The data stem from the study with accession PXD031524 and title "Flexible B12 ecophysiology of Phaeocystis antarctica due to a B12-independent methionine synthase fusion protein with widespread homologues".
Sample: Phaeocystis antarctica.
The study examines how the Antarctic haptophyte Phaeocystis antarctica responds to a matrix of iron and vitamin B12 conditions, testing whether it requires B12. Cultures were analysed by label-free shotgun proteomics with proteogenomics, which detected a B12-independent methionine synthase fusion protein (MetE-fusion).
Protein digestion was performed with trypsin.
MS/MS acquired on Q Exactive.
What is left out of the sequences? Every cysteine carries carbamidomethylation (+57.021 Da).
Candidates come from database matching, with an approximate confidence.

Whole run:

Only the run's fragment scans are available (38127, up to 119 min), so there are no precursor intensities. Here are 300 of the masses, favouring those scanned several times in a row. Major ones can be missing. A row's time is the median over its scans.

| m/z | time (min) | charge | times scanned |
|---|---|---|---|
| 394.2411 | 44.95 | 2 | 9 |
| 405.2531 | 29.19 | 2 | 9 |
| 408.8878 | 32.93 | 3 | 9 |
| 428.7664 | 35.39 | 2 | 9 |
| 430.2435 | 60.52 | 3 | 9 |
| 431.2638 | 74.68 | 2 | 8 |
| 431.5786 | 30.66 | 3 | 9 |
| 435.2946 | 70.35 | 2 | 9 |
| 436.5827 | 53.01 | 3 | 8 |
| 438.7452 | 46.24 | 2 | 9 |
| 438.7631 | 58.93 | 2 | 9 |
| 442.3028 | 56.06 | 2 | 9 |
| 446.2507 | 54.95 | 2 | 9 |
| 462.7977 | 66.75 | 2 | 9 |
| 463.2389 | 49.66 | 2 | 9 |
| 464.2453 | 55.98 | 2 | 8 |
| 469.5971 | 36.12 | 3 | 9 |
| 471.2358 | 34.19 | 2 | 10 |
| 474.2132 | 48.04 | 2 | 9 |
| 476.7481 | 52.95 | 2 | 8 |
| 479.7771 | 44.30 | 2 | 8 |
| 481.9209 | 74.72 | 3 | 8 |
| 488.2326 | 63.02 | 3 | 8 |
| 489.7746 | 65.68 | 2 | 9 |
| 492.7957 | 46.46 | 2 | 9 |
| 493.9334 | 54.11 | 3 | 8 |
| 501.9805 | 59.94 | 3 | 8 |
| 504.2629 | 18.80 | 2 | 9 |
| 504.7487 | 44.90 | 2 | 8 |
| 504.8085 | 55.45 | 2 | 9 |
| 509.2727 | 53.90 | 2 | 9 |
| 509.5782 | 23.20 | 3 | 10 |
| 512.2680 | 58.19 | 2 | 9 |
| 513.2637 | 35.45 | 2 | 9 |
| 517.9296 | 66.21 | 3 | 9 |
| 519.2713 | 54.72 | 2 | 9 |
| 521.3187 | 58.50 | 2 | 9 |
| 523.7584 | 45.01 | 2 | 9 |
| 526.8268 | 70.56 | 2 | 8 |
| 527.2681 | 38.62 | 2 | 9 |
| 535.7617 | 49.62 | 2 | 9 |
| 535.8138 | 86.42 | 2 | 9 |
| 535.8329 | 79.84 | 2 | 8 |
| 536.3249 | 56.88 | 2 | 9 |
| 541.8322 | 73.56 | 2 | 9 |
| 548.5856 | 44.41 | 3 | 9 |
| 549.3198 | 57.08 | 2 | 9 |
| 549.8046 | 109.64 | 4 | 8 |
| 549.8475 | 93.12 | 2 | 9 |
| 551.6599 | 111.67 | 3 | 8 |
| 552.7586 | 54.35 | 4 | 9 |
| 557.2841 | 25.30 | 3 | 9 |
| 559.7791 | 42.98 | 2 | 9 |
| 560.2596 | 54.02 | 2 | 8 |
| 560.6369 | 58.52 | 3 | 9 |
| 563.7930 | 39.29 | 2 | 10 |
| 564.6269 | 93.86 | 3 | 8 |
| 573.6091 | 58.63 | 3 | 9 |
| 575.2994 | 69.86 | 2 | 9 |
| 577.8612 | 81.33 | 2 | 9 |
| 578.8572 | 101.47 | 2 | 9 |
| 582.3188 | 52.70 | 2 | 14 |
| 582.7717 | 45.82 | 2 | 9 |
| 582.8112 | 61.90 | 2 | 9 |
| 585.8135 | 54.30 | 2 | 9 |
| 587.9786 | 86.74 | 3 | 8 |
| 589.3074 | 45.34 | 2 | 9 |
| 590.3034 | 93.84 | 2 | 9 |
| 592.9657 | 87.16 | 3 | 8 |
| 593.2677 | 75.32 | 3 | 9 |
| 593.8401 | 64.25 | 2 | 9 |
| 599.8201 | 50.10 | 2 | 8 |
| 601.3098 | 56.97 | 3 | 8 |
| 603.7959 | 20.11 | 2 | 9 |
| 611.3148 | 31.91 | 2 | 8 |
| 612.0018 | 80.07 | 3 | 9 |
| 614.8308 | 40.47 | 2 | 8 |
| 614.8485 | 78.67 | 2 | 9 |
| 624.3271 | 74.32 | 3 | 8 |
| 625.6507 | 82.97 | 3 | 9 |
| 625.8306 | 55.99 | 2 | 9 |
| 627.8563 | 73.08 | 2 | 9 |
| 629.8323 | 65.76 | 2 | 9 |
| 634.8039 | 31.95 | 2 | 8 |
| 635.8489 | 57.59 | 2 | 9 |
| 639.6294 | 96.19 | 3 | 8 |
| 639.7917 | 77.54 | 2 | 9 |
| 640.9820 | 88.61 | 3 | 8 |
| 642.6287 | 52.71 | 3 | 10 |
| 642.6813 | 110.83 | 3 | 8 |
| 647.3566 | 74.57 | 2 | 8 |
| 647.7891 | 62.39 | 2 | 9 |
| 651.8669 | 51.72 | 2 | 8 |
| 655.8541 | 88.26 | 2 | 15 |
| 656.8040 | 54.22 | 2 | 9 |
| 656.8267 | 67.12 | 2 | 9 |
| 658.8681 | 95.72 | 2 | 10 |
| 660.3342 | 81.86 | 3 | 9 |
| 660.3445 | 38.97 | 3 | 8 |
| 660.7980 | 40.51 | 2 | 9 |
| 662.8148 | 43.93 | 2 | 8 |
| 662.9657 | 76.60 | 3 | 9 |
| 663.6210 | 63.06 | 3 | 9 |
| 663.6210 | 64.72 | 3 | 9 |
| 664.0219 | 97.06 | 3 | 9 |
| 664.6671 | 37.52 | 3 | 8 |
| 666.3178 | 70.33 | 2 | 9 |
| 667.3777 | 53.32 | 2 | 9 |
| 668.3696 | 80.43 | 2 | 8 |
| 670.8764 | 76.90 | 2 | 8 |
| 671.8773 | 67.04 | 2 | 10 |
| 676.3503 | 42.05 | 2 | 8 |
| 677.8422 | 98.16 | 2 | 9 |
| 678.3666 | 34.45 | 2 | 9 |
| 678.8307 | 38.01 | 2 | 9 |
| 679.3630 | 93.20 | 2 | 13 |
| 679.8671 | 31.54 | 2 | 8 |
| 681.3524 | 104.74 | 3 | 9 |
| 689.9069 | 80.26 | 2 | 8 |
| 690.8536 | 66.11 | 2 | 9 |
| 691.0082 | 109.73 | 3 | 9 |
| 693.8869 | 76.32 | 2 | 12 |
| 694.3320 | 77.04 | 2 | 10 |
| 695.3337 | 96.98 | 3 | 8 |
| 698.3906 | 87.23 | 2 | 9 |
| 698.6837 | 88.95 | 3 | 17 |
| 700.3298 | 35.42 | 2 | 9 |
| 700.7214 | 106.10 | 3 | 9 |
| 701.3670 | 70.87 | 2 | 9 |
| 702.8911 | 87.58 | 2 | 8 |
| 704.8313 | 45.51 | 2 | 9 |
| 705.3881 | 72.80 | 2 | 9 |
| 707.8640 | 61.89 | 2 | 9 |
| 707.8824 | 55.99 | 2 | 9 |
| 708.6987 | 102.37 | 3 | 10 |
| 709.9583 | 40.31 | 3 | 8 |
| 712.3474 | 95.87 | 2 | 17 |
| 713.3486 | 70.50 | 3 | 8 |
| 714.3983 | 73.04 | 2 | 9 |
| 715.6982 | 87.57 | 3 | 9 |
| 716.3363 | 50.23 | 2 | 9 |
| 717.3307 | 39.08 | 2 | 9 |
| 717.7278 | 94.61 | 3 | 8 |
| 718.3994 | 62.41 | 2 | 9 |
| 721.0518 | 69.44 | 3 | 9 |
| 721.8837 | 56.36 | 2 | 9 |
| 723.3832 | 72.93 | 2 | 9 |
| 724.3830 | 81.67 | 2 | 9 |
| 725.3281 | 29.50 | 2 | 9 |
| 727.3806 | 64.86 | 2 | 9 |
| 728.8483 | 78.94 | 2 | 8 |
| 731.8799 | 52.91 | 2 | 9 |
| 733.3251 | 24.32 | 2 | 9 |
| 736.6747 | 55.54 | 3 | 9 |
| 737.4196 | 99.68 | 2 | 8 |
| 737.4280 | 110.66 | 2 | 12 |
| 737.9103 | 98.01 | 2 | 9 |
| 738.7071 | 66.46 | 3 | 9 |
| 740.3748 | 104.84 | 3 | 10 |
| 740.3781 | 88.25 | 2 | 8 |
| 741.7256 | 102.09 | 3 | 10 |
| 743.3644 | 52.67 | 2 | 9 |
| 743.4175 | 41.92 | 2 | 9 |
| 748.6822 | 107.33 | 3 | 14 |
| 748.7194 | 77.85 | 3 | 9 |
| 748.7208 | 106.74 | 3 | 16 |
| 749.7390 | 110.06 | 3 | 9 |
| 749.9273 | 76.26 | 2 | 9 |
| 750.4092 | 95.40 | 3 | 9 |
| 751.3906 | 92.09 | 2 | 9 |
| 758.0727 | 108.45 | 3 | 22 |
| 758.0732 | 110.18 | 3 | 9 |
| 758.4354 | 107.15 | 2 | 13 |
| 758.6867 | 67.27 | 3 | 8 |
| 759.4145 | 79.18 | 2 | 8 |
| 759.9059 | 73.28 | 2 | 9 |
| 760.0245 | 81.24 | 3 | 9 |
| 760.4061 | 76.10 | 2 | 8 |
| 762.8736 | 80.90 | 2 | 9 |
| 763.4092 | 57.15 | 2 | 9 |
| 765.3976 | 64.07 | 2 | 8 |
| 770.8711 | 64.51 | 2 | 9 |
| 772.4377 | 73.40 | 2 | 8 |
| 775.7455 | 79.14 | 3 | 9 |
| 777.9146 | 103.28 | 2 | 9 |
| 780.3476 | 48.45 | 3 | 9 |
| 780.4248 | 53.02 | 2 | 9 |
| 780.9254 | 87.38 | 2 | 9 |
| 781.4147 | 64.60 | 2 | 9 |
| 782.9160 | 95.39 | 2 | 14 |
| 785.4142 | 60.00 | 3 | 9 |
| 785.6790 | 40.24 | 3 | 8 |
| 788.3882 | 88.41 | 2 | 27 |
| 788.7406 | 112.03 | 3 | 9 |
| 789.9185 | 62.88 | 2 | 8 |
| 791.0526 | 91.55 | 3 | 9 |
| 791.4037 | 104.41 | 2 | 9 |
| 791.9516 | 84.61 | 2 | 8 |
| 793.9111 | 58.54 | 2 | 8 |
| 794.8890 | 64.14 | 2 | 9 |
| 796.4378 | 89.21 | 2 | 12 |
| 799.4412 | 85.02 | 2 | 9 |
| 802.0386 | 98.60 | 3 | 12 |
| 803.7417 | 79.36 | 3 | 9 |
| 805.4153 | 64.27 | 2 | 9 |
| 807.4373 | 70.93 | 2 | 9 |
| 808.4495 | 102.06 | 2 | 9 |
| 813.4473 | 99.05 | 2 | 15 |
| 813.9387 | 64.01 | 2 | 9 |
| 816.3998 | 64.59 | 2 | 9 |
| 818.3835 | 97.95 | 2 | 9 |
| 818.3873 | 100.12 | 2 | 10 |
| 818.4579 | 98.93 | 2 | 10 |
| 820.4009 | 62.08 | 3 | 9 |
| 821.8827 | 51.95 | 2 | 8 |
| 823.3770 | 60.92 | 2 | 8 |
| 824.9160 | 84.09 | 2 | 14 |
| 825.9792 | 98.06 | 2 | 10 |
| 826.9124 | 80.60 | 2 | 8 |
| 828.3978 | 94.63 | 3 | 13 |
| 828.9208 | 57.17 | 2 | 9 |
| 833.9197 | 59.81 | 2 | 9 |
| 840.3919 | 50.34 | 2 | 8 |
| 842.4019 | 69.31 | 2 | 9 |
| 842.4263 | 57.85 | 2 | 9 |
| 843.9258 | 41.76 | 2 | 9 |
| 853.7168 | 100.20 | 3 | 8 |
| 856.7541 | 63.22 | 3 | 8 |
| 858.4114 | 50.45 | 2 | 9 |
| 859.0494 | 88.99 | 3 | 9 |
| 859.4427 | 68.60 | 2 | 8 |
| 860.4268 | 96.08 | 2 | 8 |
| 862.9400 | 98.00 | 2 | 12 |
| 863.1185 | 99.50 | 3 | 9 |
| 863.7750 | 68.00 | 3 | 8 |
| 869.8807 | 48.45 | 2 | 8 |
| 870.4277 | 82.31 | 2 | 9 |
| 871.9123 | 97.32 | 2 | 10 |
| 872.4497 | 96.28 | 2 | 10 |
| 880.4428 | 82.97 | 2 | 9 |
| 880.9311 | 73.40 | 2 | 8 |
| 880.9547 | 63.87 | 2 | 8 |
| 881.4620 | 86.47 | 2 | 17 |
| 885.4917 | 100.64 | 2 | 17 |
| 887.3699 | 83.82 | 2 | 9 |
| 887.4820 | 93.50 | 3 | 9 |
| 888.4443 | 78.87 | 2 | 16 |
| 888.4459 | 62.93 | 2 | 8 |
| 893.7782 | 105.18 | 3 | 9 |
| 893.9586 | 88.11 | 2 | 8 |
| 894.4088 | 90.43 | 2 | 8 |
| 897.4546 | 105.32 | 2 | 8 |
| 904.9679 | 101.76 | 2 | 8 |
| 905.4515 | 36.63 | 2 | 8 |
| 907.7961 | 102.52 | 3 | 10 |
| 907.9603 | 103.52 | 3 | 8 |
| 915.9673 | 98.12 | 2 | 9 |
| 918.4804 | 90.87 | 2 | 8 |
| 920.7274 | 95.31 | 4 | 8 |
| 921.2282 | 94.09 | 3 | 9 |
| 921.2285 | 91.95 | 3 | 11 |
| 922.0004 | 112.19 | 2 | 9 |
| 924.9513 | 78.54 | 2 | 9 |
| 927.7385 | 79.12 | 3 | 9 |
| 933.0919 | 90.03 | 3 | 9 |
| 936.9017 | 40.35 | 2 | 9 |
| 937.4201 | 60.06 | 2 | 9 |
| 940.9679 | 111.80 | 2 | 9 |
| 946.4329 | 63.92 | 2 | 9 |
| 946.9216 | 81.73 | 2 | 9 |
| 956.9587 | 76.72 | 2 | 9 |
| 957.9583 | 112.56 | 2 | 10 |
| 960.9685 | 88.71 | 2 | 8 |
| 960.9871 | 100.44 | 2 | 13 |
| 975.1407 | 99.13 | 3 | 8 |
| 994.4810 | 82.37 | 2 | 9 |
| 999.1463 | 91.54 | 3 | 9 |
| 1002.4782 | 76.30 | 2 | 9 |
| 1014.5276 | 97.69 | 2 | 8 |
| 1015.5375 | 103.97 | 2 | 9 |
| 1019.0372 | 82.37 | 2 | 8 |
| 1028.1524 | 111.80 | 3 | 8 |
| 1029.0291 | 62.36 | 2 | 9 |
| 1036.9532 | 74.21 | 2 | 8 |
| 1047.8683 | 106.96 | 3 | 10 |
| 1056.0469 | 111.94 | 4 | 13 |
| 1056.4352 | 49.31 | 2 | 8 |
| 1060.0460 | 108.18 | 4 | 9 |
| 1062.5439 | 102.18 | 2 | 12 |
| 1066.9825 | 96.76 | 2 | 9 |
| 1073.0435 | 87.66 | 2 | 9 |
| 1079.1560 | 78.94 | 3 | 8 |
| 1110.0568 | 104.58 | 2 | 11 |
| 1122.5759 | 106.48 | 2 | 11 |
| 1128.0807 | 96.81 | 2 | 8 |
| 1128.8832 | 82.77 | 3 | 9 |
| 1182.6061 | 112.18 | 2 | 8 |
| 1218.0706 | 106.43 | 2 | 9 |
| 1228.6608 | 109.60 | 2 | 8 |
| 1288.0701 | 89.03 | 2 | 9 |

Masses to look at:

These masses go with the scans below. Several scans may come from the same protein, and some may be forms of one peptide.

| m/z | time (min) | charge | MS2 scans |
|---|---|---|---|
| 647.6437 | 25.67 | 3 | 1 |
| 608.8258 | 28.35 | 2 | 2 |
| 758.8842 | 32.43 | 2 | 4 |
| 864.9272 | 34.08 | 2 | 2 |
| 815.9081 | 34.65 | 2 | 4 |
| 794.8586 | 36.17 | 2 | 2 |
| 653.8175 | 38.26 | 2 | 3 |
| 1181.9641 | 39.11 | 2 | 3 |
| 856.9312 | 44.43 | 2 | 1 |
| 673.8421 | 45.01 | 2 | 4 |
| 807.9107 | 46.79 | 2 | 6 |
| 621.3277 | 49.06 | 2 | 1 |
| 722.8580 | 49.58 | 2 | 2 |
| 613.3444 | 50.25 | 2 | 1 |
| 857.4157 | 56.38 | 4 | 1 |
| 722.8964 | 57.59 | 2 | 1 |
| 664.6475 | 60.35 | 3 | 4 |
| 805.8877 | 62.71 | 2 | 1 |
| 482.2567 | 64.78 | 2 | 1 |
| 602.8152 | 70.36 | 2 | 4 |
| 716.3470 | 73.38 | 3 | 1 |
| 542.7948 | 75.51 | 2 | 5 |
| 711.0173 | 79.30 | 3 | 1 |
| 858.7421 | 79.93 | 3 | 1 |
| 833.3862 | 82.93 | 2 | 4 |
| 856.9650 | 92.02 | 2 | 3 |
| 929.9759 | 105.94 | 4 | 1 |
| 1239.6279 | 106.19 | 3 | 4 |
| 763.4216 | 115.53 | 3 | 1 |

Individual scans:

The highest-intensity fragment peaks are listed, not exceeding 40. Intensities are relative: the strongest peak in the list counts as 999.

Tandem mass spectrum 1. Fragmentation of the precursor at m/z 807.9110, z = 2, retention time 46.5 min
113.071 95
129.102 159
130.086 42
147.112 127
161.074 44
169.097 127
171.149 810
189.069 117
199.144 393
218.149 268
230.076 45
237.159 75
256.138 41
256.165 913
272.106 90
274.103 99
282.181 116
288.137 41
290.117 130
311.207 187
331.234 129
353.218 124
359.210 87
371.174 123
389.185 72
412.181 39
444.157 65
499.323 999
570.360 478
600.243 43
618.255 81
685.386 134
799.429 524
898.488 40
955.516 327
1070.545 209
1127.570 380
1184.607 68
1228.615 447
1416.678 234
Marked peaks:
129.102 → y1-H2O
130.086 → y1-NH3
147.112 → y1
161.074 → int. GM-CO
169.097 → int. AP
171.149 → a2
189.069 → int. GM
199.144 → b2
218.149 → y2
230.076 → int. ND
256.165 → b3
272.106 → int. GMT-H2O
274.103 → int. TGD
282.181 → int. PAL
288.137 → int. VGM
290.117 → int. GMT
331.234 → y3
353.218 → int. APAL
389.185 → int. VGMT
499.323 → y5
570.360 → y6
685.386 → y7
799.429 → y8
955.516 → y10
1070.545 → y11
1127.570 → y12
1228.615 → y13
1416.678 → y15
Assignment: VVGMTGDGVNDAPALAK
Estimated confidence: 99%
Also possible: none close
From: Plasma membrane ATPase (PANT1444_LOCUS19068, A0A7S0I0Q1)

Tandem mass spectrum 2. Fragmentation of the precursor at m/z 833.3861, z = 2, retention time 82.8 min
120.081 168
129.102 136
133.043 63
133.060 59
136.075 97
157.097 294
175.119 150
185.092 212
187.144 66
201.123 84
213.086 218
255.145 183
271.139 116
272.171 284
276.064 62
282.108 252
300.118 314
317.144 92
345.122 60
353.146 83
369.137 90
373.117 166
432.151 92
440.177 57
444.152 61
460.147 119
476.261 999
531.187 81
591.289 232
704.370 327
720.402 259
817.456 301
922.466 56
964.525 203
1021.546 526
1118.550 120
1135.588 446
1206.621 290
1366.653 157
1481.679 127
Marked peaks: none made
Assignment: unknown

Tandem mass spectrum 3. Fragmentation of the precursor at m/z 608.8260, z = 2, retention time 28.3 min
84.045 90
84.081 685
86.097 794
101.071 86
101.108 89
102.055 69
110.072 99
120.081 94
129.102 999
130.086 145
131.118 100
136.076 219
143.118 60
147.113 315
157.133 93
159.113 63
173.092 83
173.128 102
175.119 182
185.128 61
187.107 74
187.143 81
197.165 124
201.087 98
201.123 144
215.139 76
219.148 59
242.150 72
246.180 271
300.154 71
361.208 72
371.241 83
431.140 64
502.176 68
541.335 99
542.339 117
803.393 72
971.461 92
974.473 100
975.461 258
Marked peaks:
84.045 → immonium E-H2O
84.081 → immonium K-NH3
86.097 → immonium L/I
101.108 → a1
102.055 → immonium E
129.102 → y1-H2O
130.086 → y1-NH3
147.113 → y1
246.180 → y2
300.154 → int. EGI
361.208 → y3
431.140 → int. D[Methyl]DEG
971.461 → b9
975.461 → y9
Assignment: KIAD[Methyl]DEGIDVK
Estimated confidence: 15%
Also possible: KIADD[Methyl]EGIDVK - 15%; KIADDE[Methyl]GIDVK - 10%; something else - 60%
The peaks do not settle the modification site.
From: Mesencephalic astrocyte-derived neurotrophic factor homolog (PANT1444_LOCUS14308, A0A7S0EWZ5), if the peptide is right

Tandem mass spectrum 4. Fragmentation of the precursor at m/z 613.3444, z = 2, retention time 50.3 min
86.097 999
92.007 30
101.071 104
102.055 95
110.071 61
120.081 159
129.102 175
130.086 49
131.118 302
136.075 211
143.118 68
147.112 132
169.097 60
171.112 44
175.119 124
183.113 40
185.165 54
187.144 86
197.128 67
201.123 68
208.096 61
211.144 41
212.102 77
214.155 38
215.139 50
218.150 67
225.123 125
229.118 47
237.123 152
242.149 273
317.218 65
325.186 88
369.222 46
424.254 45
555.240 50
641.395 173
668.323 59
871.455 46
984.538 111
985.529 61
Marked peaks:
86.097 → immonium L/I
101.071 → immonium Q
129.102 → y1-H2O
130.086 → y1-NH3
143.118 → int. VA-CO
147.112 → y1
171.112 → int. VA
201.123 → y2-NH3
212.102 → int. PN
214.155 → a2
218.150 → y2
225.123 → b2-NH3
229.118 → int. LD
242.149 → b2
317.218 → y3
325.186 → int. PNI
424.254 → int. PNIV
641.395 → y6
871.455 → y8
984.538 → y9
Assignment: LQLDDPNIVAK
Estimated confidence: 99%
Also possible: none close
From: biotin carboxylase (PANT1444_LOCUS14223, A0A7S0HS30)

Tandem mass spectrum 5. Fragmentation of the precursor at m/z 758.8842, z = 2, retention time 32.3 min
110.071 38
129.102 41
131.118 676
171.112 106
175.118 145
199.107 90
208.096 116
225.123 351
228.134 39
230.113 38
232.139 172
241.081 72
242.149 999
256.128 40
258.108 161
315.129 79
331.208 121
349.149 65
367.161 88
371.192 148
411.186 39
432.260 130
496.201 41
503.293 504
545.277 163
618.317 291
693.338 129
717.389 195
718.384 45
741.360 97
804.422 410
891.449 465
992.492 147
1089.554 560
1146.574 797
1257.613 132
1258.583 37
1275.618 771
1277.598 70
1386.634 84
Marked peaks:
171.112 → int. PT-CO
175.118 → y1
199.107 → int. PT
225.123 → b2-NH3
230.113 → int. QE-CO
232.139 → y2
242.149 → b2
256.128 → int. GPT
258.108 → int. QE
315.129 → int. QEG
331.208 → y3
371.192 → b3
411.186 → b4-NH3
432.260 → y4
503.293 → y5
545.277 → y11++
618.317 → y6
693.338 → y14-H2O++
717.389 → y7
804.422 → y8
891.449 → y9
992.492 → y10
1089.554 → y11
1146.574 → y12
1257.613 → y13-H2O
1258.583 → y13-NH3
1275.618 → y13
1386.634 → y14-NH3
Assignment: LQEGPTSSVDATVGR
Estimated confidence: 99%
Also possible: none close
From: Plasma membrane ATPase (PANT1444_LOCUS19068, A0A7S0I0Q1)

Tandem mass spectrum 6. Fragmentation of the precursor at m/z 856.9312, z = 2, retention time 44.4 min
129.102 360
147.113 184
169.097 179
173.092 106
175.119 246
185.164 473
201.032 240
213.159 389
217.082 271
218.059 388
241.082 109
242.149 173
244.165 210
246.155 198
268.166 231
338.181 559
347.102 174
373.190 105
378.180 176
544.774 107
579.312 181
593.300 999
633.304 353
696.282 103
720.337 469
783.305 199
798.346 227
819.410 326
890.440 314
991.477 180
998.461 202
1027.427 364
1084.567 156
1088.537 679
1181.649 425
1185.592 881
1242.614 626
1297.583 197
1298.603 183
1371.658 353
Marked peaks:
173.092 → int. TA
175.119 → y1
185.164 → a2
213.159 → b2
544.774 → y10++
593.300 → y11++
633.304 → y5
720.337 → y6
819.410 → y7
890.440 → y8
1088.537 → y10
1185.592 → y11
1242.614 → y12
1371.658 → y13
Assignment: IVEEGPPTAVSPETMR
Estimated confidence: 99%
Also possible: none close
From: biotin carboxylase (PANT1444_LOCUS14223, A0A7S0HS30)

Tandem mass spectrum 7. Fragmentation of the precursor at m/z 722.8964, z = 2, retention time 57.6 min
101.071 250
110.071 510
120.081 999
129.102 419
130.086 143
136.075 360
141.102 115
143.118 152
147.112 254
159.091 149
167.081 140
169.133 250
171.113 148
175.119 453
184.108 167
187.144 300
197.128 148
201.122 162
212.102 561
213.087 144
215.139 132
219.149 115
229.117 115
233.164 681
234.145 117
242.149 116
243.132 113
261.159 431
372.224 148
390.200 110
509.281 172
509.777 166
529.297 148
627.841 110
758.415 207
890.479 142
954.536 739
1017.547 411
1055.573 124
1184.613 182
Marked peaks:
101.071 → immonium Q
120.081 → immonium F
175.119 → y1
233.164 → a2
261.159 → b2
390.200 → b3
758.415 → b7
954.536 → y9
1055.573 → y10
1184.613 → y11
Assignment: FLETPVAQAAIER
Estimated confidence: 90%
Also possible: none close
From: Armadillo repeat-containing protein 6 (PANT1444_LOCUS12964, A0A7S0EUY2)

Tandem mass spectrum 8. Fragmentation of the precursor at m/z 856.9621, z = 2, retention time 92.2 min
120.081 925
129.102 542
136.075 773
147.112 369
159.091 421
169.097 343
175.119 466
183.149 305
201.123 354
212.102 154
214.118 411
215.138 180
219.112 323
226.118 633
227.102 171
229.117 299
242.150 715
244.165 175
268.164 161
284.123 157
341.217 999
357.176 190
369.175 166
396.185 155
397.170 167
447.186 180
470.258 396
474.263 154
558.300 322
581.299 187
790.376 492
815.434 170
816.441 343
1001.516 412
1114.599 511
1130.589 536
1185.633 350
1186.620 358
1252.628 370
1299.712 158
Marked peaks:
159.091 → immonium W
175.119 → y1
214.118 → int. GVG
341.217 → int. GVLA
396.185 → b4-H2O
397.170 → b4-NH3
558.300 → y6
581.299 → b6-NH3
815.434 → y9
816.441 → y9 isotope
1001.516 → y10
1114.599 → y11
1185.633 → y12
Assignment: QEGVLALWTGVGPTAGR isolated at M+1
Estimated confidence: 90%
Also possible: none close
From: Mitochondrial carrier protein (PANT1444_LOCUS14358, A0A7S0HS83)

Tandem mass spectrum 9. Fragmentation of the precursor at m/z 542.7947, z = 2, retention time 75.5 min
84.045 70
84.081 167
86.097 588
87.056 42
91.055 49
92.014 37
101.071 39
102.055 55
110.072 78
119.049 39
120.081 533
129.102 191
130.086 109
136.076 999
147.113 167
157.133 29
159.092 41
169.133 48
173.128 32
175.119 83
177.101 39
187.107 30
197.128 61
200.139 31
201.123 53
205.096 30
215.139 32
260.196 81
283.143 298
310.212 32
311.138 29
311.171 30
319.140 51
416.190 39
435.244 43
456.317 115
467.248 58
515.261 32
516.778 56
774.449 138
Marked peaks:
84.081 → immonium K-NH3
86.097 → immonium L/I
87.056 → immonium N
120.081 → immonium F
129.102 → y1-H2O
130.086 → y1-NH3
136.076 → immonium Y
147.113 → y1
169.133 → int. PV-CO
177.101 → int. FG-CO
197.128 → int. PV
205.096 → int. FG
260.196 → y2
283.143 → a2
310.212 → int. PVI
311.138 → b2
311.171 → int. NPV
319.140 → int. GFN
416.190 → int. GFNP
456.317 → y4
774.449 → y7
Assignment: YFGFNPVIK
Estimated confidence: 99%
Also possible: none close
From: Plasma membrane ATPase (PANT1444_LOCUS19068, A0A7S0I0Q1)

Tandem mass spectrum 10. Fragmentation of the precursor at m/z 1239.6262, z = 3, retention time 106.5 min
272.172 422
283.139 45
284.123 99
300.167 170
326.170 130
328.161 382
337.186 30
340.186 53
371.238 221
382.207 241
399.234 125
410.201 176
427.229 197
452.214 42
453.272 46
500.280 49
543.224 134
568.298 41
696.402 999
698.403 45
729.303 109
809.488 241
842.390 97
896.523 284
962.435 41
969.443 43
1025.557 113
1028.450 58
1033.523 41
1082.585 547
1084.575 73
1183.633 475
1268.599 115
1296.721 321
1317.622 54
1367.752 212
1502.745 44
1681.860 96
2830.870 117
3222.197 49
Marked peaks:
272.172 → y2
284.123 → int. PAD
300.167 → a4
326.170 → int. PVE
328.161 → b4
340.186 → y6-NH3++
371.238 → y3
399.234 → a5
410.201 → b5-NH3
427.229 → b5
453.272 → int. PLEI
500.280 → y4
543.224 → int. PADCV
568.298 → int. PLEID
696.402 → y6
729.303 → int. PADCVW
809.488 → y7
896.523 → y8
969.443 → b10
1025.557 → y9
1082.585 → y10
1183.633 → y11
1268.599 → b12
1296.721 → y12
1367.752 → y13
1681.860 → y16
Assignment: GGNVVPADCVWLGEEPLEIDQAALTGESLPVEVPR
Estimated confidence: 90%
Also possible: none close
From: Plasma membrane ATPase (PANT1444_LOCUS19068, A0A7S0I0Q1)

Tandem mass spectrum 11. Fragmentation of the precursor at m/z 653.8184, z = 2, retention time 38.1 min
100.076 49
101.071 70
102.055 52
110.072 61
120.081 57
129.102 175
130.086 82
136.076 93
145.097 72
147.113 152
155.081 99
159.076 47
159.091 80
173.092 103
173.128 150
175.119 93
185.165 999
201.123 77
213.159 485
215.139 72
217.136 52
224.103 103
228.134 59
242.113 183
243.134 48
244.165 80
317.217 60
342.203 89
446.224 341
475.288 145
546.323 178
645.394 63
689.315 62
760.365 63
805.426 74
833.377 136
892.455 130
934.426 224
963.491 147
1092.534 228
Marked peaks:
129.102 → y1-H2O
130.086 → y1-NH3
145.097 → a2
147.113 → y1
155.081 → b2-H2O
159.091 → immonium W
173.092 → b2
242.113 → b3-H2O
446.224 → y4
833.377 → y8
934.426 → y9
Assignment: ATSITGGSWPSDK
Estimated confidence: 90%
Also possible: none close
From: phosphatidyl-N-methylethanolamine N-methyltransferase (PANT1444_LOCUS20514, A0A7S0NFJ8)
Another precursor seems to contribute: VIEASCVAGTGLK (2+), giving b2 213.159, y3 317.217, b3 342.203, y5 475.288, y6 546.323, y7 645.394, y8 805.426, y9 892.455, y10 963.491, y11 1092.534

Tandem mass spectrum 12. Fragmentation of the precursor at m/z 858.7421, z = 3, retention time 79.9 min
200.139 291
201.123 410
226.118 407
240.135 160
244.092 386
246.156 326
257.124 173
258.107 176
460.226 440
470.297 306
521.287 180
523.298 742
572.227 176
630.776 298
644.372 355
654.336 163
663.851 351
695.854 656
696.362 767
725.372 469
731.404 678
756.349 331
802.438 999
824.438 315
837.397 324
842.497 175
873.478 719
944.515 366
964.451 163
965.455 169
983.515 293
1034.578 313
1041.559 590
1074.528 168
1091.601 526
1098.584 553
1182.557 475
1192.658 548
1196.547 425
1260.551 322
Marked peaks:
226.118 → int. GPA
240.135 → int. PAA
246.156 → y2
521.287 → y11++
644.372 → y6
731.404 → y7
802.438 → y8
873.478 → y9
944.515 → y10
1041.559 → y11
1098.584 → y12
Assignment: LGATSWESPDGNGGFGPAAASAVVEAR
Estimated confidence: 90%
Also possible: none close
From: Peptidase M41 domain-containing protein (PANT1444_LOCUS16441, A0A6T7TIZ0)
Another precursor seems to contribute: AGDADAAALANAQQLTGPIVAMPAAHK (3+), giving b3 244.092, y5 523.298, b7 572.227, y6 654.336, y7 725.372, b9 756.349, y8 824.438, y10 1034.578, y11 1091.601

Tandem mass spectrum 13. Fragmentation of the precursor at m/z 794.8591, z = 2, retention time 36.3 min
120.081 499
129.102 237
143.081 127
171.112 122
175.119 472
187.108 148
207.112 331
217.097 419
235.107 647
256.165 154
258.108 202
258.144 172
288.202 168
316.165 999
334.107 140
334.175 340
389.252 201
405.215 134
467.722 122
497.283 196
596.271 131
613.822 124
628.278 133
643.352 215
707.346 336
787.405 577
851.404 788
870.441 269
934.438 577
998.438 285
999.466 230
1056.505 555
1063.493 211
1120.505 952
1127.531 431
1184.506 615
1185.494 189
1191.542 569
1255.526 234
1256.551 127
Marked peaks:
120.081 → immonium F
171.112 → int. VA
175.119 → y1
187.108 → int. SV
207.112 → a2
217.097 → b2-H2O
235.107 → b2
258.108 → int. AGE
258.144 → int. SVA
288.202 → y2
316.165 → b3-H2O
334.107 → int. GEM[Oxidation]
334.175 → b3
389.252 → y3
405.215 → b4
596.271 → y12-CH4SO++
628.278 → y12++
643.352 → y6-CH4SO
707.346 → y6
787.405 → y8-CH4SO
851.404 → y8
934.438 → y9-CH4SO
998.438 → y9
1120.505 → y11-CH4SO
1184.506 → y11
1191.542 → y12-CH4SO
1255.526 → y12
Assignment: FSVAGEM[Oxidation]GSGNM[Oxidation]TLR
Estimated confidence: 99%
Also possible: none close
From: DNA sliding clamp PCNA (PANT1444_LOCUS20994, A0A7S0NGB5)

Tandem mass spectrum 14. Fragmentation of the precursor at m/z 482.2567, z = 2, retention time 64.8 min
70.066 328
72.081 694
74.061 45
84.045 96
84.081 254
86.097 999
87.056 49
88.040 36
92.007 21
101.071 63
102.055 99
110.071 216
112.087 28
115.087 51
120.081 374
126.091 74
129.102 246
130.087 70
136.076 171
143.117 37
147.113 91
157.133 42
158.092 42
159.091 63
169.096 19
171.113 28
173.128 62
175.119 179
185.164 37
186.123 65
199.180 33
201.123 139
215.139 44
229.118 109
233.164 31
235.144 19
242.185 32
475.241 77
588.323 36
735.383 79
Marked peaks:
72.081 → immonium V
84.045 → immonium E-H2O
86.097 → immonium L/I
87.056 → immonium N
102.055 → immonium E
112.087 → immonium R-NH3
120.081 → immonium F
158.092 → y1-NH3
159.091 → immonium W
175.119 → y1
201.123 → a2
229.118 → b2
475.241 → y3
588.323 → y4
Assignment: VEFIWNR
Estimated confidence: 95%
Also possible: none close
From: biotin carboxylase (PANT1444_LOCUS14223, A0A7S0HS30)

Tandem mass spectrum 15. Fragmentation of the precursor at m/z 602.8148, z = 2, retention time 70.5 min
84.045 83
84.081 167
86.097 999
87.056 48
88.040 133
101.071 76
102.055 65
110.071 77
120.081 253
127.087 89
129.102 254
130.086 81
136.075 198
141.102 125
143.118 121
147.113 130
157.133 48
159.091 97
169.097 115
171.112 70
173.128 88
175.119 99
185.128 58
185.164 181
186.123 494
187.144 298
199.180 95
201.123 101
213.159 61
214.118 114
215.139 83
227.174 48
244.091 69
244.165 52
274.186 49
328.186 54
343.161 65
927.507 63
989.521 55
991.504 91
Marked peaks:
84.045 → immonium E-H2O
84.081 → immonium K-NH3
86.097 → immonium L/I
87.056 → a1
88.040 → immonium D
101.071 → immonium Q
102.055 → immonium E
129.102 → y1-H2O
130.086 → y1-NH3
147.113 → y1
186.123 → a2
214.118 → b2
343.161 → int. VDQ
991.504 → y8
Assignment: NVDQVLM[Oxidation]ELK
Estimated confidence: 60%
Also possible: something else - 40%
From: Clathrin/coatomer adaptor adaptin-like N-terminal domain-containing protein (PANT1444_LOCUS19258, A0A7S0NE38), if the peptide is right

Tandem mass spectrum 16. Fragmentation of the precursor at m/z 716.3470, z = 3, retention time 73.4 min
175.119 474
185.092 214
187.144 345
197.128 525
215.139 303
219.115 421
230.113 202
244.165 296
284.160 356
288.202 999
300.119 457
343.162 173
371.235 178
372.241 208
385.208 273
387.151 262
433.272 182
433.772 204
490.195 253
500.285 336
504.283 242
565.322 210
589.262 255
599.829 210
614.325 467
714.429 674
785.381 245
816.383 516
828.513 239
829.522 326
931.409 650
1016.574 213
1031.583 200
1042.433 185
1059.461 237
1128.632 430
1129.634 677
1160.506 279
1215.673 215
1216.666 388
Marked peaks:
175.119 → y1
219.115 → a2
288.202 → y2
343.162 → int. VQD
490.195 → b4
500.285 → y4
589.262 → b5
614.325 → y5
785.381 → b7-H2O
816.383 → y7
931.409 → y8
1042.433 → y9-NH3
1059.461 → y9
1160.506 → y10
Assignment: M[Oxidation]VQDVLTLATQDSDNPDLR
Estimated confidence: 99%
Also possible: none close
From: Clathrin/coatomer adaptor adaptin-like N-terminal domain-containing protein (PANT1444_LOCUS19258, A0A7S0NE38)

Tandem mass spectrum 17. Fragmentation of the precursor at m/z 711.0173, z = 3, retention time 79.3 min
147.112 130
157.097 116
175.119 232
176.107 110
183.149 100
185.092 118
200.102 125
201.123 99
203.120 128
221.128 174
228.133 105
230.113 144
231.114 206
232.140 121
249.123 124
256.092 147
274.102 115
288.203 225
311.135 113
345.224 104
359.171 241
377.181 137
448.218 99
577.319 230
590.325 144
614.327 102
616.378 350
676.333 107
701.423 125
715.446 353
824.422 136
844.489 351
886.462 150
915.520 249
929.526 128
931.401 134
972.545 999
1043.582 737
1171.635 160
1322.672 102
Compared with scan 16, the neutral mass is about 15.99 Da lighter. Recurring here: that scan's y1, y2, y5 and y8.
Marked peaks:
175.119 → y1
203.120 → a2
231.114 → b2
288.203 → y2
359.171 → b3
614.327 → y5
931.401 → y8
Assignment: MVQDVLTLATQDSDNPDLR
Estimated confidence: 90%
Also possible: none close
From: Clathrin/coatomer adaptor adaptin-like N-terminal domain-containing protein (PANT1444_LOCUS19258, A0A7S0NE38)

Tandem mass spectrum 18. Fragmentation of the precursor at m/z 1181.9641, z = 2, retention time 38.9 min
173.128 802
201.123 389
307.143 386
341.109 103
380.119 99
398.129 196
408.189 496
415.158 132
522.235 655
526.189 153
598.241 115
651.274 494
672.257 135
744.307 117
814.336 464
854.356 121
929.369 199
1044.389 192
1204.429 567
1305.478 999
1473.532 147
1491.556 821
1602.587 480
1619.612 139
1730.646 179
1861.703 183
Marked peaks:
173.128 → a2
201.123 → b2
307.143 → y2
408.189 → y3
522.235 → y4
598.241 → b7-H2O
651.274 → y5
744.307 → b8
814.336 → y6
854.356 → b9-H2O
929.369 → y7
1044.389 → y8
1204.429 → y9
1305.478 → y10
1473.532 → y11-H2O
1491.556 → y11
1602.587 → y12-NH3
1619.612 → y12
1730.646 → y13-NH3
1861.703 → y15
Assignment: TVEGDGGQQWTCDDYENTCK
Estimated confidence: 99%
Also possible: none close
From: Plasma membrane ATPase (PANT1444_LOCUS19068, A0A7S0I0Q1)

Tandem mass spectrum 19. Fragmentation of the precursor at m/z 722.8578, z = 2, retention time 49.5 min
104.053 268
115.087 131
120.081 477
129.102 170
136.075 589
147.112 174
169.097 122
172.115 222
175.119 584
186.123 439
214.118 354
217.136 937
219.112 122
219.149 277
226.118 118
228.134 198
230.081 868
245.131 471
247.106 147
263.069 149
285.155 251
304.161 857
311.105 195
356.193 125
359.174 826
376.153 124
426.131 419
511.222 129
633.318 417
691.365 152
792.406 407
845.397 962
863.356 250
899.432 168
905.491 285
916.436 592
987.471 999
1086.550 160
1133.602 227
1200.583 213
Marked peaks:
104.053 → immonium M
129.102 → y1-H2O
136.075 → immonium Y
147.112 → y1
247.106 → b2-CH4SO
311.105 → b2
426.131 → b3
691.365 → y6
792.406 → y7
905.491 → y8
1133.602 → y10
Assignment: YM[Oxidation]DLITSQDTLK isolated at M+1
Estimated confidence: 99%
Also possible: none close
From: Clathrin/coatomer adaptor adaptin-like N-terminal domain-containing protein (PANT1444_LOCUS19258, A0A7S0NE38)

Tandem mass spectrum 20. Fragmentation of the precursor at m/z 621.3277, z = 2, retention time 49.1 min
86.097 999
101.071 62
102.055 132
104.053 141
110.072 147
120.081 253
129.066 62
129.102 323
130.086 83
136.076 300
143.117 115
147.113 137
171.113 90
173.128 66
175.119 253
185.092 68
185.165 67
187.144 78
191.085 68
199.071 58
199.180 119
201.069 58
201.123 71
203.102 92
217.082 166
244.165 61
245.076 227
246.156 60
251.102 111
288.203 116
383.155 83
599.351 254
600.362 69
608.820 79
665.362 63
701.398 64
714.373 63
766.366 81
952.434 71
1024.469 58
Marked peaks:
86.097 → immonium L/I
102.055 → immonium E
129.102 → y1-H2O
130.086 → y1-NH3
147.113 → y1
201.123 → y2-NH3
217.082 → a2
245.076 → b2
599.351 → y6
714.373 → y7
Assignment: DELGIDPGLNAK
Estimated confidence: 90%
Also possible: none close
From: Uncharacterized protein (PANT1444_LOCUS2934, A0A7S0E3J7)

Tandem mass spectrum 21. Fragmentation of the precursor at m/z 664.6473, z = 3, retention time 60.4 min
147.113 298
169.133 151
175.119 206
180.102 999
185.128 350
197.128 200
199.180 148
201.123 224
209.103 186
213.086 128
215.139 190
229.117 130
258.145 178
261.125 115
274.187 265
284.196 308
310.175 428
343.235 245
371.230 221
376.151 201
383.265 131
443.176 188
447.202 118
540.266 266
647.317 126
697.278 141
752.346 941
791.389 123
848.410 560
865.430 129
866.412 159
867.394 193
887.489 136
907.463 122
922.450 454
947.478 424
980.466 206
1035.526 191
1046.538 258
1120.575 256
Marked peaks:
147.113 → y1
197.128 → b2-CH4SO
261.125 → b2
284.196 → int. LGI
310.175 → y2
376.151 → b3
443.176 → int. PDTE
540.266 → y4
752.346 → y6
848.410 → y7-NH3
865.430 → y7
866.412 → y15++
922.450 → y8
1035.526 → y9
Assignment: LM[Oxidation]DIDSEHLGIPDTEYK
Estimated confidence: 99%
Also possible: none close
From: DNA sliding clamp PCNA (PANT1444_LOCUS20994, A0A7S0NGB5)

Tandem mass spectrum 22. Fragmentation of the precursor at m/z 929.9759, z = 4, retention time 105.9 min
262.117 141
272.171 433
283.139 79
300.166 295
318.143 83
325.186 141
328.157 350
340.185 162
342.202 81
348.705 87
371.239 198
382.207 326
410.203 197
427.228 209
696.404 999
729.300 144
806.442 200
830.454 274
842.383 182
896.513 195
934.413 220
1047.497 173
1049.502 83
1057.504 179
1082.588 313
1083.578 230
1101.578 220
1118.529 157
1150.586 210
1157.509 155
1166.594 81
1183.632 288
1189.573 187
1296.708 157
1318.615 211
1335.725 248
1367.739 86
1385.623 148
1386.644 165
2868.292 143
Same neutral mass as scan 10, in a different charge state. Recurring here: that scan's y2, y3, y6, y8, y10, y11, y12 and y13.
Marked peaks:
272.171 → y2
300.166 → a4
328.157 → b4
340.185 → int. EPL
348.705 → y6++
371.239 → y3
410.203 → b5-NH3
427.228 → b5
696.404 → y6
729.300 → int. PADCVW
896.513 → y8
1082.588 → y10
1166.594 → y11-NH3
1183.632 → y11
1296.708 → y12
1367.739 → y13
Assignment: GGNVVPADCVWLGEEPLEIDQAALTGESLPVEVPR
Estimated confidence: 90%
Also possible: none close
From: Plasma membrane ATPase (PANT1444_LOCUS19068, A0A7S0I0Q1)

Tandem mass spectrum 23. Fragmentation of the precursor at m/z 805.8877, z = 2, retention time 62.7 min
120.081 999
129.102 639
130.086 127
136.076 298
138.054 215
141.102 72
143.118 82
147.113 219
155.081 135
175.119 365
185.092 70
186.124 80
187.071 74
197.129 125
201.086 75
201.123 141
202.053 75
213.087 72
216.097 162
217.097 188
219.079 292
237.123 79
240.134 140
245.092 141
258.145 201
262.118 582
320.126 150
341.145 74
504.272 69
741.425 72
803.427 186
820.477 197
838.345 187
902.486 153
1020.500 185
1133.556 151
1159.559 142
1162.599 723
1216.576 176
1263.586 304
Marked peaks:
136.076 → immonium Y
155.081 → b2-CH4SO
175.119 → y1
219.079 → b2
320.126 → b3
504.272 → y4
803.427 → y7
902.486 → y8
1162.599 → y10
Assignment: AM[Oxidation]TEPYVGEIISER
Estimated confidence: 99%
Also possible: none close
From: ABC1 atypical kinase-like domain-containing protein (PANT1444_LOCUS449, A0A7S0DVU3)

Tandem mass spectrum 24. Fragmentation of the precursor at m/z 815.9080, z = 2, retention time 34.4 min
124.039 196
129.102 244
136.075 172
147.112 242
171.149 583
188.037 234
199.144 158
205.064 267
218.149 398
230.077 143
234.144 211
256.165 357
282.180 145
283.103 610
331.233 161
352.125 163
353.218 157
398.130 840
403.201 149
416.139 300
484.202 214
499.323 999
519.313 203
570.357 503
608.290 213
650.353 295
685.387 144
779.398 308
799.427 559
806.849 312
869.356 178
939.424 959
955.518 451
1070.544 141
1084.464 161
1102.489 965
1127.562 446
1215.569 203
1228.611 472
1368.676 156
Relative to scan 1, the neutral mass is about 15.99 Da heavier. Shared peaks include that scan's y5, y6, y7, y8, y10, y11, y12 and y13.
Marked peaks:
129.102 → y1-H2O
147.112 → y1
171.149 → a2
199.144 → b2
205.064 → int. GM[Oxidation]
218.149 → y2
230.077 → int. ND
256.165 → b3
282.180 → int. PAL
331.233 → y3
353.218 → int. APAL
403.201 → b4
499.323 → y5
570.357 → y6
685.387 → y7
799.427 → y8
955.518 → y10
1070.544 → y11
1127.562 → y12
1228.611 → y13
1368.676 → y15-CH4SO
Assignment: VVGM[Oxidation]TGDGVNDAPALAK
Estimated confidence: 99%
Also possible: none close
From: Plasma membrane ATPase (PANT1444_LOCUS19068, A0A7S0I0Q1)

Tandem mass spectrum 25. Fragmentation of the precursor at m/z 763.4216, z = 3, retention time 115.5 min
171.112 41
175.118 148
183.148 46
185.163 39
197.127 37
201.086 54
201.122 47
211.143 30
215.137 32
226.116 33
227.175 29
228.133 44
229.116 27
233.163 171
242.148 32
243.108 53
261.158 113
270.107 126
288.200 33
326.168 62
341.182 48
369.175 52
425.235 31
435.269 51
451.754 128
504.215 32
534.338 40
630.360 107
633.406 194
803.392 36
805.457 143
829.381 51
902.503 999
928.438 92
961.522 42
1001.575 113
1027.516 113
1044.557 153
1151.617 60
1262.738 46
Marked peaks:
175.118 → y1
183.148 → int. PI-CO
197.127 → int. VP
201.122 → int. ID-CO
211.143 → int. PI
229.116 → int. ID
233.163 → int. FL-CO
243.108 → b3
261.158 → int. FL
270.107 → int. PGD
288.200 → y2
326.168 → int. PID
369.175 → int. VPGD
425.235 → int. PIDV
435.269 → y3
451.754 → y8++
504.215 → b5
534.338 → y4
633.406 → y5
805.457 → y7
829.381 → b8
902.503 → y8
928.438 → b9
1001.575 → y9
1027.516 → b10
Assignment: NGAFNPIDVVFLVPGDVVFLR
Estimated confidence: 99%
Also possible: none close
From: Plasma membrane ATPase (PANT1444_LOCUS19068, A0A7S0I0Q1)

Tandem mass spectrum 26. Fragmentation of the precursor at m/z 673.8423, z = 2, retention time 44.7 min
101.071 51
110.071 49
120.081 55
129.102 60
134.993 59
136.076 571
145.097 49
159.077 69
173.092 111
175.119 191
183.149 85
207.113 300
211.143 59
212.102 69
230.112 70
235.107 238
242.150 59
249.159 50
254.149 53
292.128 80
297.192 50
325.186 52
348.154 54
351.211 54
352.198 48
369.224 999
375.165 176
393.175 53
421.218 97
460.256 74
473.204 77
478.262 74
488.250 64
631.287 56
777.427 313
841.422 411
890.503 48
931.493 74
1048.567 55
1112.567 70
Marked peaks:
136.076 → immonium Y
159.077 → int. GT
175.119 → y1
183.149 → int. LP-CO
207.113 → a2
211.143 → int. LP
212.102 → int. AGT-H2O
230.112 → int. AGT
235.107 → b2
292.128 → b3
351.211 → y3-H2O
352.198 → y3-NH3
369.224 → y3
375.165 → b4-H2O
393.175 → b4
421.218 → y7++
473.204 → int. PIM[Oxidation]D
488.250 → b5-H2O
631.287 → y5
777.427 → y7-CH4SO
841.422 → y7
890.503 → y8-CH4SO
1112.567 → y10
Assignment: YAGTLPIM[Oxidation]DPPR
Estimated confidence: 99%
Also possible: none close
From: Plasma membrane ATPase (PANT1444_LOCUS19068, A0A7S0I0Q1)

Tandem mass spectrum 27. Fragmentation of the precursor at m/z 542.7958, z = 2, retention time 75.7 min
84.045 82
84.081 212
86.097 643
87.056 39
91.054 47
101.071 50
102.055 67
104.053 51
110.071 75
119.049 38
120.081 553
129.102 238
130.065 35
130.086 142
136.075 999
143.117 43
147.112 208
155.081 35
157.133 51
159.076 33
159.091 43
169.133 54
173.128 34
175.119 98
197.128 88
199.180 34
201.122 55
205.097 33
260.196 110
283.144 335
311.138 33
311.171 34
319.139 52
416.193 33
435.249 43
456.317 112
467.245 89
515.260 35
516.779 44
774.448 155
Same precursor as scan 9 and at about the same time. Shared peaks include that scan's b2, y1, y2, y4 and y7.
Marked peaks:
84.081 → immonium K-NH3
86.097 → immonium L/I
87.056 → immonium N
120.081 → immonium F
129.102 → y1-H2O
130.086 → y1-NH3
136.075 → immonium Y
147.112 → y1
169.133 → int. PV-CO
197.128 → int. PV
205.097 → int. FG
260.196 → y2
283.144 → a2
311.138 → b2
311.171 → int. NPV
319.139 → int. GFN
416.193 → int. GFNP
456.317 → y4
774.448 → y7
Assignment: YFGFNPVIK
Estimated confidence: 99%
Also possible: none close
From: Plasma membrane ATPase (PANT1444_LOCUS19068, A0A7S0I0Q1)

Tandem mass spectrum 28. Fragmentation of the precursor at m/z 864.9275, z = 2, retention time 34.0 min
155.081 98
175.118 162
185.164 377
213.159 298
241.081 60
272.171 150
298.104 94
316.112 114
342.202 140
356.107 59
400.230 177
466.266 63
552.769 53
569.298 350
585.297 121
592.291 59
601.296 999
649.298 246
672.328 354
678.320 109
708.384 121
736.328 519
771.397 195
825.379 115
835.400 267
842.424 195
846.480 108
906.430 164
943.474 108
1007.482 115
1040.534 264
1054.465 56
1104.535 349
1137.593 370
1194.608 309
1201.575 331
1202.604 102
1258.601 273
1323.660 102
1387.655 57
Relative to scan 6, the neutral mass is about 15.99 Da heavier. The peaks in common include that scan's b2 and y1. Shifted by that mass: that scan's y5 to 649.298, y6 to 736.328, y7 to 835.400, y8 to 906.430, y10 to 1104.535.
Marked peaks:
155.081 → int. GP
175.118 → y1
185.164 → a2
213.159 → b2
298.104 → int. EEG-H2O
316.112 → int. EEG
342.202 → b3
466.266 → int. PPTAV
552.769 → y10++
569.298 → y11-CH4SO++
585.297 → y5-CH4SO
592.291 → y11-H2O++
601.296 → y11++
649.298 → y5
672.328 → y6-CH4SO
736.328 → y6
771.397 → y7-CH4SO
835.400 → y7
906.430 → y8
1007.482 → y9
1040.534 → y10-CH4SO
1104.535 → y10
1137.593 → y11-CH4SO
1194.608 → y12-CH4SO
1201.575 → y11
1258.601 → y12
1387.655 → y13
Assignment: IVEEGPPTAVSPETM[Oxidation]R
Estimated confidence: 99%
Also possible: none close
From: biotin carboxylase (PANT1444_LOCUS14223, A0A7S0HS30)

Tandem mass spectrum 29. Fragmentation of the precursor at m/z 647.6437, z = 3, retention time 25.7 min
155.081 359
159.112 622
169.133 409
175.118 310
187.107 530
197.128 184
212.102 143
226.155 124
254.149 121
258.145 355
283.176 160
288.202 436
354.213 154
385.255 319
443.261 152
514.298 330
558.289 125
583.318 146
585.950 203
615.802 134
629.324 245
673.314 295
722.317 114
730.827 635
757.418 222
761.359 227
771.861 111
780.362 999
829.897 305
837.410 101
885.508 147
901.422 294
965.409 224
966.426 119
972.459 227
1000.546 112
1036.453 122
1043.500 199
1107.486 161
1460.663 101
Marked peaks:
155.081 → int. GP
169.133 → int. PV-CO
175.118 → y1
197.128 → int. PV
212.102 → int. GGP
254.149 → int. GPV
288.202 → y2
385.255 → y3
443.261 → y7++
514.298 → y4
558.289 → y9++
585.950 → y15+++
615.802 → y10++
629.324 → y5
673.314 → y11++
722.317 → y12-NH3++
730.827 → y12++
757.418 → y6
780.362 → y13++
829.897 → y14++
885.508 → y7
1000.546 → y8
Assignment: AGGPVVDDDDDKKDEPIR
Estimated confidence: 99%
Also possible: none close
From: AAA+ ATPase domain-containing protein (PANT1444_LOCUS8065, A0A7S0EFJ1)

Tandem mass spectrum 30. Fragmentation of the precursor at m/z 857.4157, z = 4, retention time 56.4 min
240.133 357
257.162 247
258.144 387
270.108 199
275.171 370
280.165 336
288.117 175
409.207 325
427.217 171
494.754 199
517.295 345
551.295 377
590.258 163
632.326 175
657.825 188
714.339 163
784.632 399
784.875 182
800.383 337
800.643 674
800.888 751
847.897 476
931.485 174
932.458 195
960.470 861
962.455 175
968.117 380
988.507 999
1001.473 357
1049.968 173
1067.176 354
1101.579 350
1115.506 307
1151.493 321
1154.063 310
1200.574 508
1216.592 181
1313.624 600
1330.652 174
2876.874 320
Marked peaks:
257.162 → y2-H2O
258.144 → y2-NH3
275.171 → y2
409.207 → b4-H2O
427.217 → b4
494.754 → y9++
517.295 → y4
551.295 → y10++
632.326 → y5
800.383 → y28++++
931.485 → y8
960.470 → y17++
988.507 → y9
1101.579 → y10
1313.624 → y12-NH3
1330.652 → y12
Assignment: IDPTVTM[Oxidation]M[Oxidation]TVEEKPDITYNDIGGNKDEIQK
Estimated confidence: 90%
Also possible: none close
From: AAA+ ATPase domain-containing protein (PANT1444_LOCUS8065, A0A7S0EFJ1)

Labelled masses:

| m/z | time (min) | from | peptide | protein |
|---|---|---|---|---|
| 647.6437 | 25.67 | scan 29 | AGGPVVDDDDDKKDEPIR | AAA+ ATPase domain-containing protein (A0A7S0EFJ1) |
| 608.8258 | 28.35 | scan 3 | KIAD[Methyl]DEGIDVK (only a guess) | Mesencephalic astrocyte-derived neurotrophic factor homolog (A0A7S0EWZ5), if the peptide is right |
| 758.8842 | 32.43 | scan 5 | LQEGPTSSVDATVGR | Plasma membrane ATPase (A0A7S0I0Q1) |
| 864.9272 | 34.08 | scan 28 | IVEEGPPTAVSPETM[Oxidation]R | biotin carboxylase (A0A7S0HS30) |
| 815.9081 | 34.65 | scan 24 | VVGM[Oxidation]TGDGVNDAPALAK | Plasma membrane ATPase (A0A7S0I0Q1) |
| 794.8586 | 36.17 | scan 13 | FSVAGEM[Oxidation]GSGNM[Oxidation]TLR | DNA sliding clamp PCNA (A0A7S0NGB5) |
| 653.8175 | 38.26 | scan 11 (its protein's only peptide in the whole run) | ATSITGGSWPSDK | phosphatidyl-N-methylethanolamine N-methyltransferase (A0A7S0NFJ8) (rests on one peptide) |
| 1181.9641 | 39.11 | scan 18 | TVEGDGGQQWTCDDYENTCK | Plasma membrane ATPase (A0A7S0I0Q1) |
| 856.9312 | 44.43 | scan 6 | IVEEGPPTAVSPETMR | biotin carboxylase (A0A7S0HS30) |
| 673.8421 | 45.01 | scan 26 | YAGTLPIM[Oxidation]DPPR | Plasma membrane ATPase (A0A7S0I0Q1) |
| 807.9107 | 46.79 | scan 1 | VVGMTGDGVNDAPALAK | Plasma membrane ATPase (A0A7S0I0Q1) |
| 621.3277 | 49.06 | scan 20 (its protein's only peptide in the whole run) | DELGIDPGLNAK | Uncharacterized protein (A0A7S0E3J7) (rests on one peptide) |
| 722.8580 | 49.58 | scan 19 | YM[Oxidation]DLITSQDTLK isolated at M+1 | Clathrin/coatomer adaptor adaptin-like N-terminal domain-containing protein (A0A7S0NE38) |
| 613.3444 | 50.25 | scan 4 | LQLDDPNIVAK | biotin carboxylase (A0A7S0HS30) |
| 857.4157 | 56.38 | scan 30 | IDPTVTM[Oxidation]M[Oxidation]TVEEKPDITYNDIGGNKDEIQK | AAA+ ATPase domain-containing protein (A0A7S0EFJ1) |
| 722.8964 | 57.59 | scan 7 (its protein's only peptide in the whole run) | FLETPVAQAAIER | Armadillo repeat-containing protein 6 (A0A7S0EUY2) (rests on one peptide) |
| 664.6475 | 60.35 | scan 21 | LM[Oxidation]DIDSEHLGIPDTEYK | DNA sliding clamp PCNA (A0A7S0NGB5) |
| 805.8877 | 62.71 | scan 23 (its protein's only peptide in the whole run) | AM[Oxidation]TEPYVGEIISER | ABC1 atypical kinase-like domain-containing protein (A0A7S0DVU3) (rests on one peptide) |
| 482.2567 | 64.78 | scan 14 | VEFIWNR | biotin carboxylase (A0A7S0HS30) |
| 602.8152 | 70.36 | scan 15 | NVDQVLM[Oxidation]ELK (uncertain) | Clathrin/coatomer adaptor adaptin-like N-terminal domain-containing protein (A0A7S0NE38), if the peptide is right |
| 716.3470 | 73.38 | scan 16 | M[Oxidation]VQDVLTLATQDSDNPDLR | Clathrin/coatomer adaptor adaptin-like N-terminal domain-containing protein (A0A7S0NE38) |
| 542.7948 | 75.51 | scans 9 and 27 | YFGFNPVIK | Plasma membrane ATPase (A0A7S0I0Q1) |
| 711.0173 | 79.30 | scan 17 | MVQDVLTLATQDSDNPDLR | Clathrin/coatomer adaptor adaptin-like N-terminal domain-containing protein (A0A7S0NE38) |
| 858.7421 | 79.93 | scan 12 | LGATSWESPDGNGGFGPAAASAVVEAR | Peptidase M41 domain-containing protein (A0A6T7TIZ0) |
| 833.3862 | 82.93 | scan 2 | unknown | - |
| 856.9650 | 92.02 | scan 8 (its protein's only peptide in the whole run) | QEGVLALWTGVGPTAGR isolated at M+1 | Mitochondrial carrier protein (A0A7S0HS83) (rests on one peptide) |
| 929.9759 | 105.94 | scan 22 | GGNVVPADCVWLGEEPLEIDQAALTGESLPVEVPR | Plasma membrane ATPase (A0A7S0I0Q1) |
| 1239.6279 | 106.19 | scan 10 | GGNVVPADCVWLGEEPLEIDQAALTGESLPVEVPR | Plasma membrane ATPase (A0A7S0I0Q1) |
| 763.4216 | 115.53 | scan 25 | NGAFNPIDVVFLVPGDVVFLR | Plasma membrane ATPase (A0A7S0I0Q1) |

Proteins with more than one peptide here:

- Scans 1, 5, 9, 10, 18, 22, 24, 25, 26 and 27: 7 peptides of Plasma membrane ATPase (PANT1444_LOCUS19068, A0A7S0I0Q1). These scans cover residues 124-179, 406-414, 442-461, 491-502, 587-603 and 840-854 of its 894 residues.
- Scans 4, 6, 14 and 28: 3 peptides of biotin carboxylase (PANT1444_LOCUS14223, A0A7S0HS30). These scans cover residues 75-90, 362-368 and 509-519 of its 617 residues.
- Scans 13 and 21: 2 peptides of DNA sliding clamp PCNA (PANT1444_LOCUS20994, A0A7S0NGB5). These scans cover residues 118-134 and 169-183 of its 260 residues.
- Scans 16, 17 and 19: 2 peptides of Clathrin/coatomer adaptor adaptin-like N-terminal domain-containing protein (PANT1444_LOCUS19258, A0A7S0NE38). These scans cover residues 301-312 and 536-554 of its 700 residues. Scan 15 may belong here too.
- Scans 29 and 30: 2 peptides of AAA+ ATPase domain-containing protein (PANT1444_LOCUS8065, A0A7S0EFJ1). These scans cover residues 2-19 and 153-182 of its 306 residues.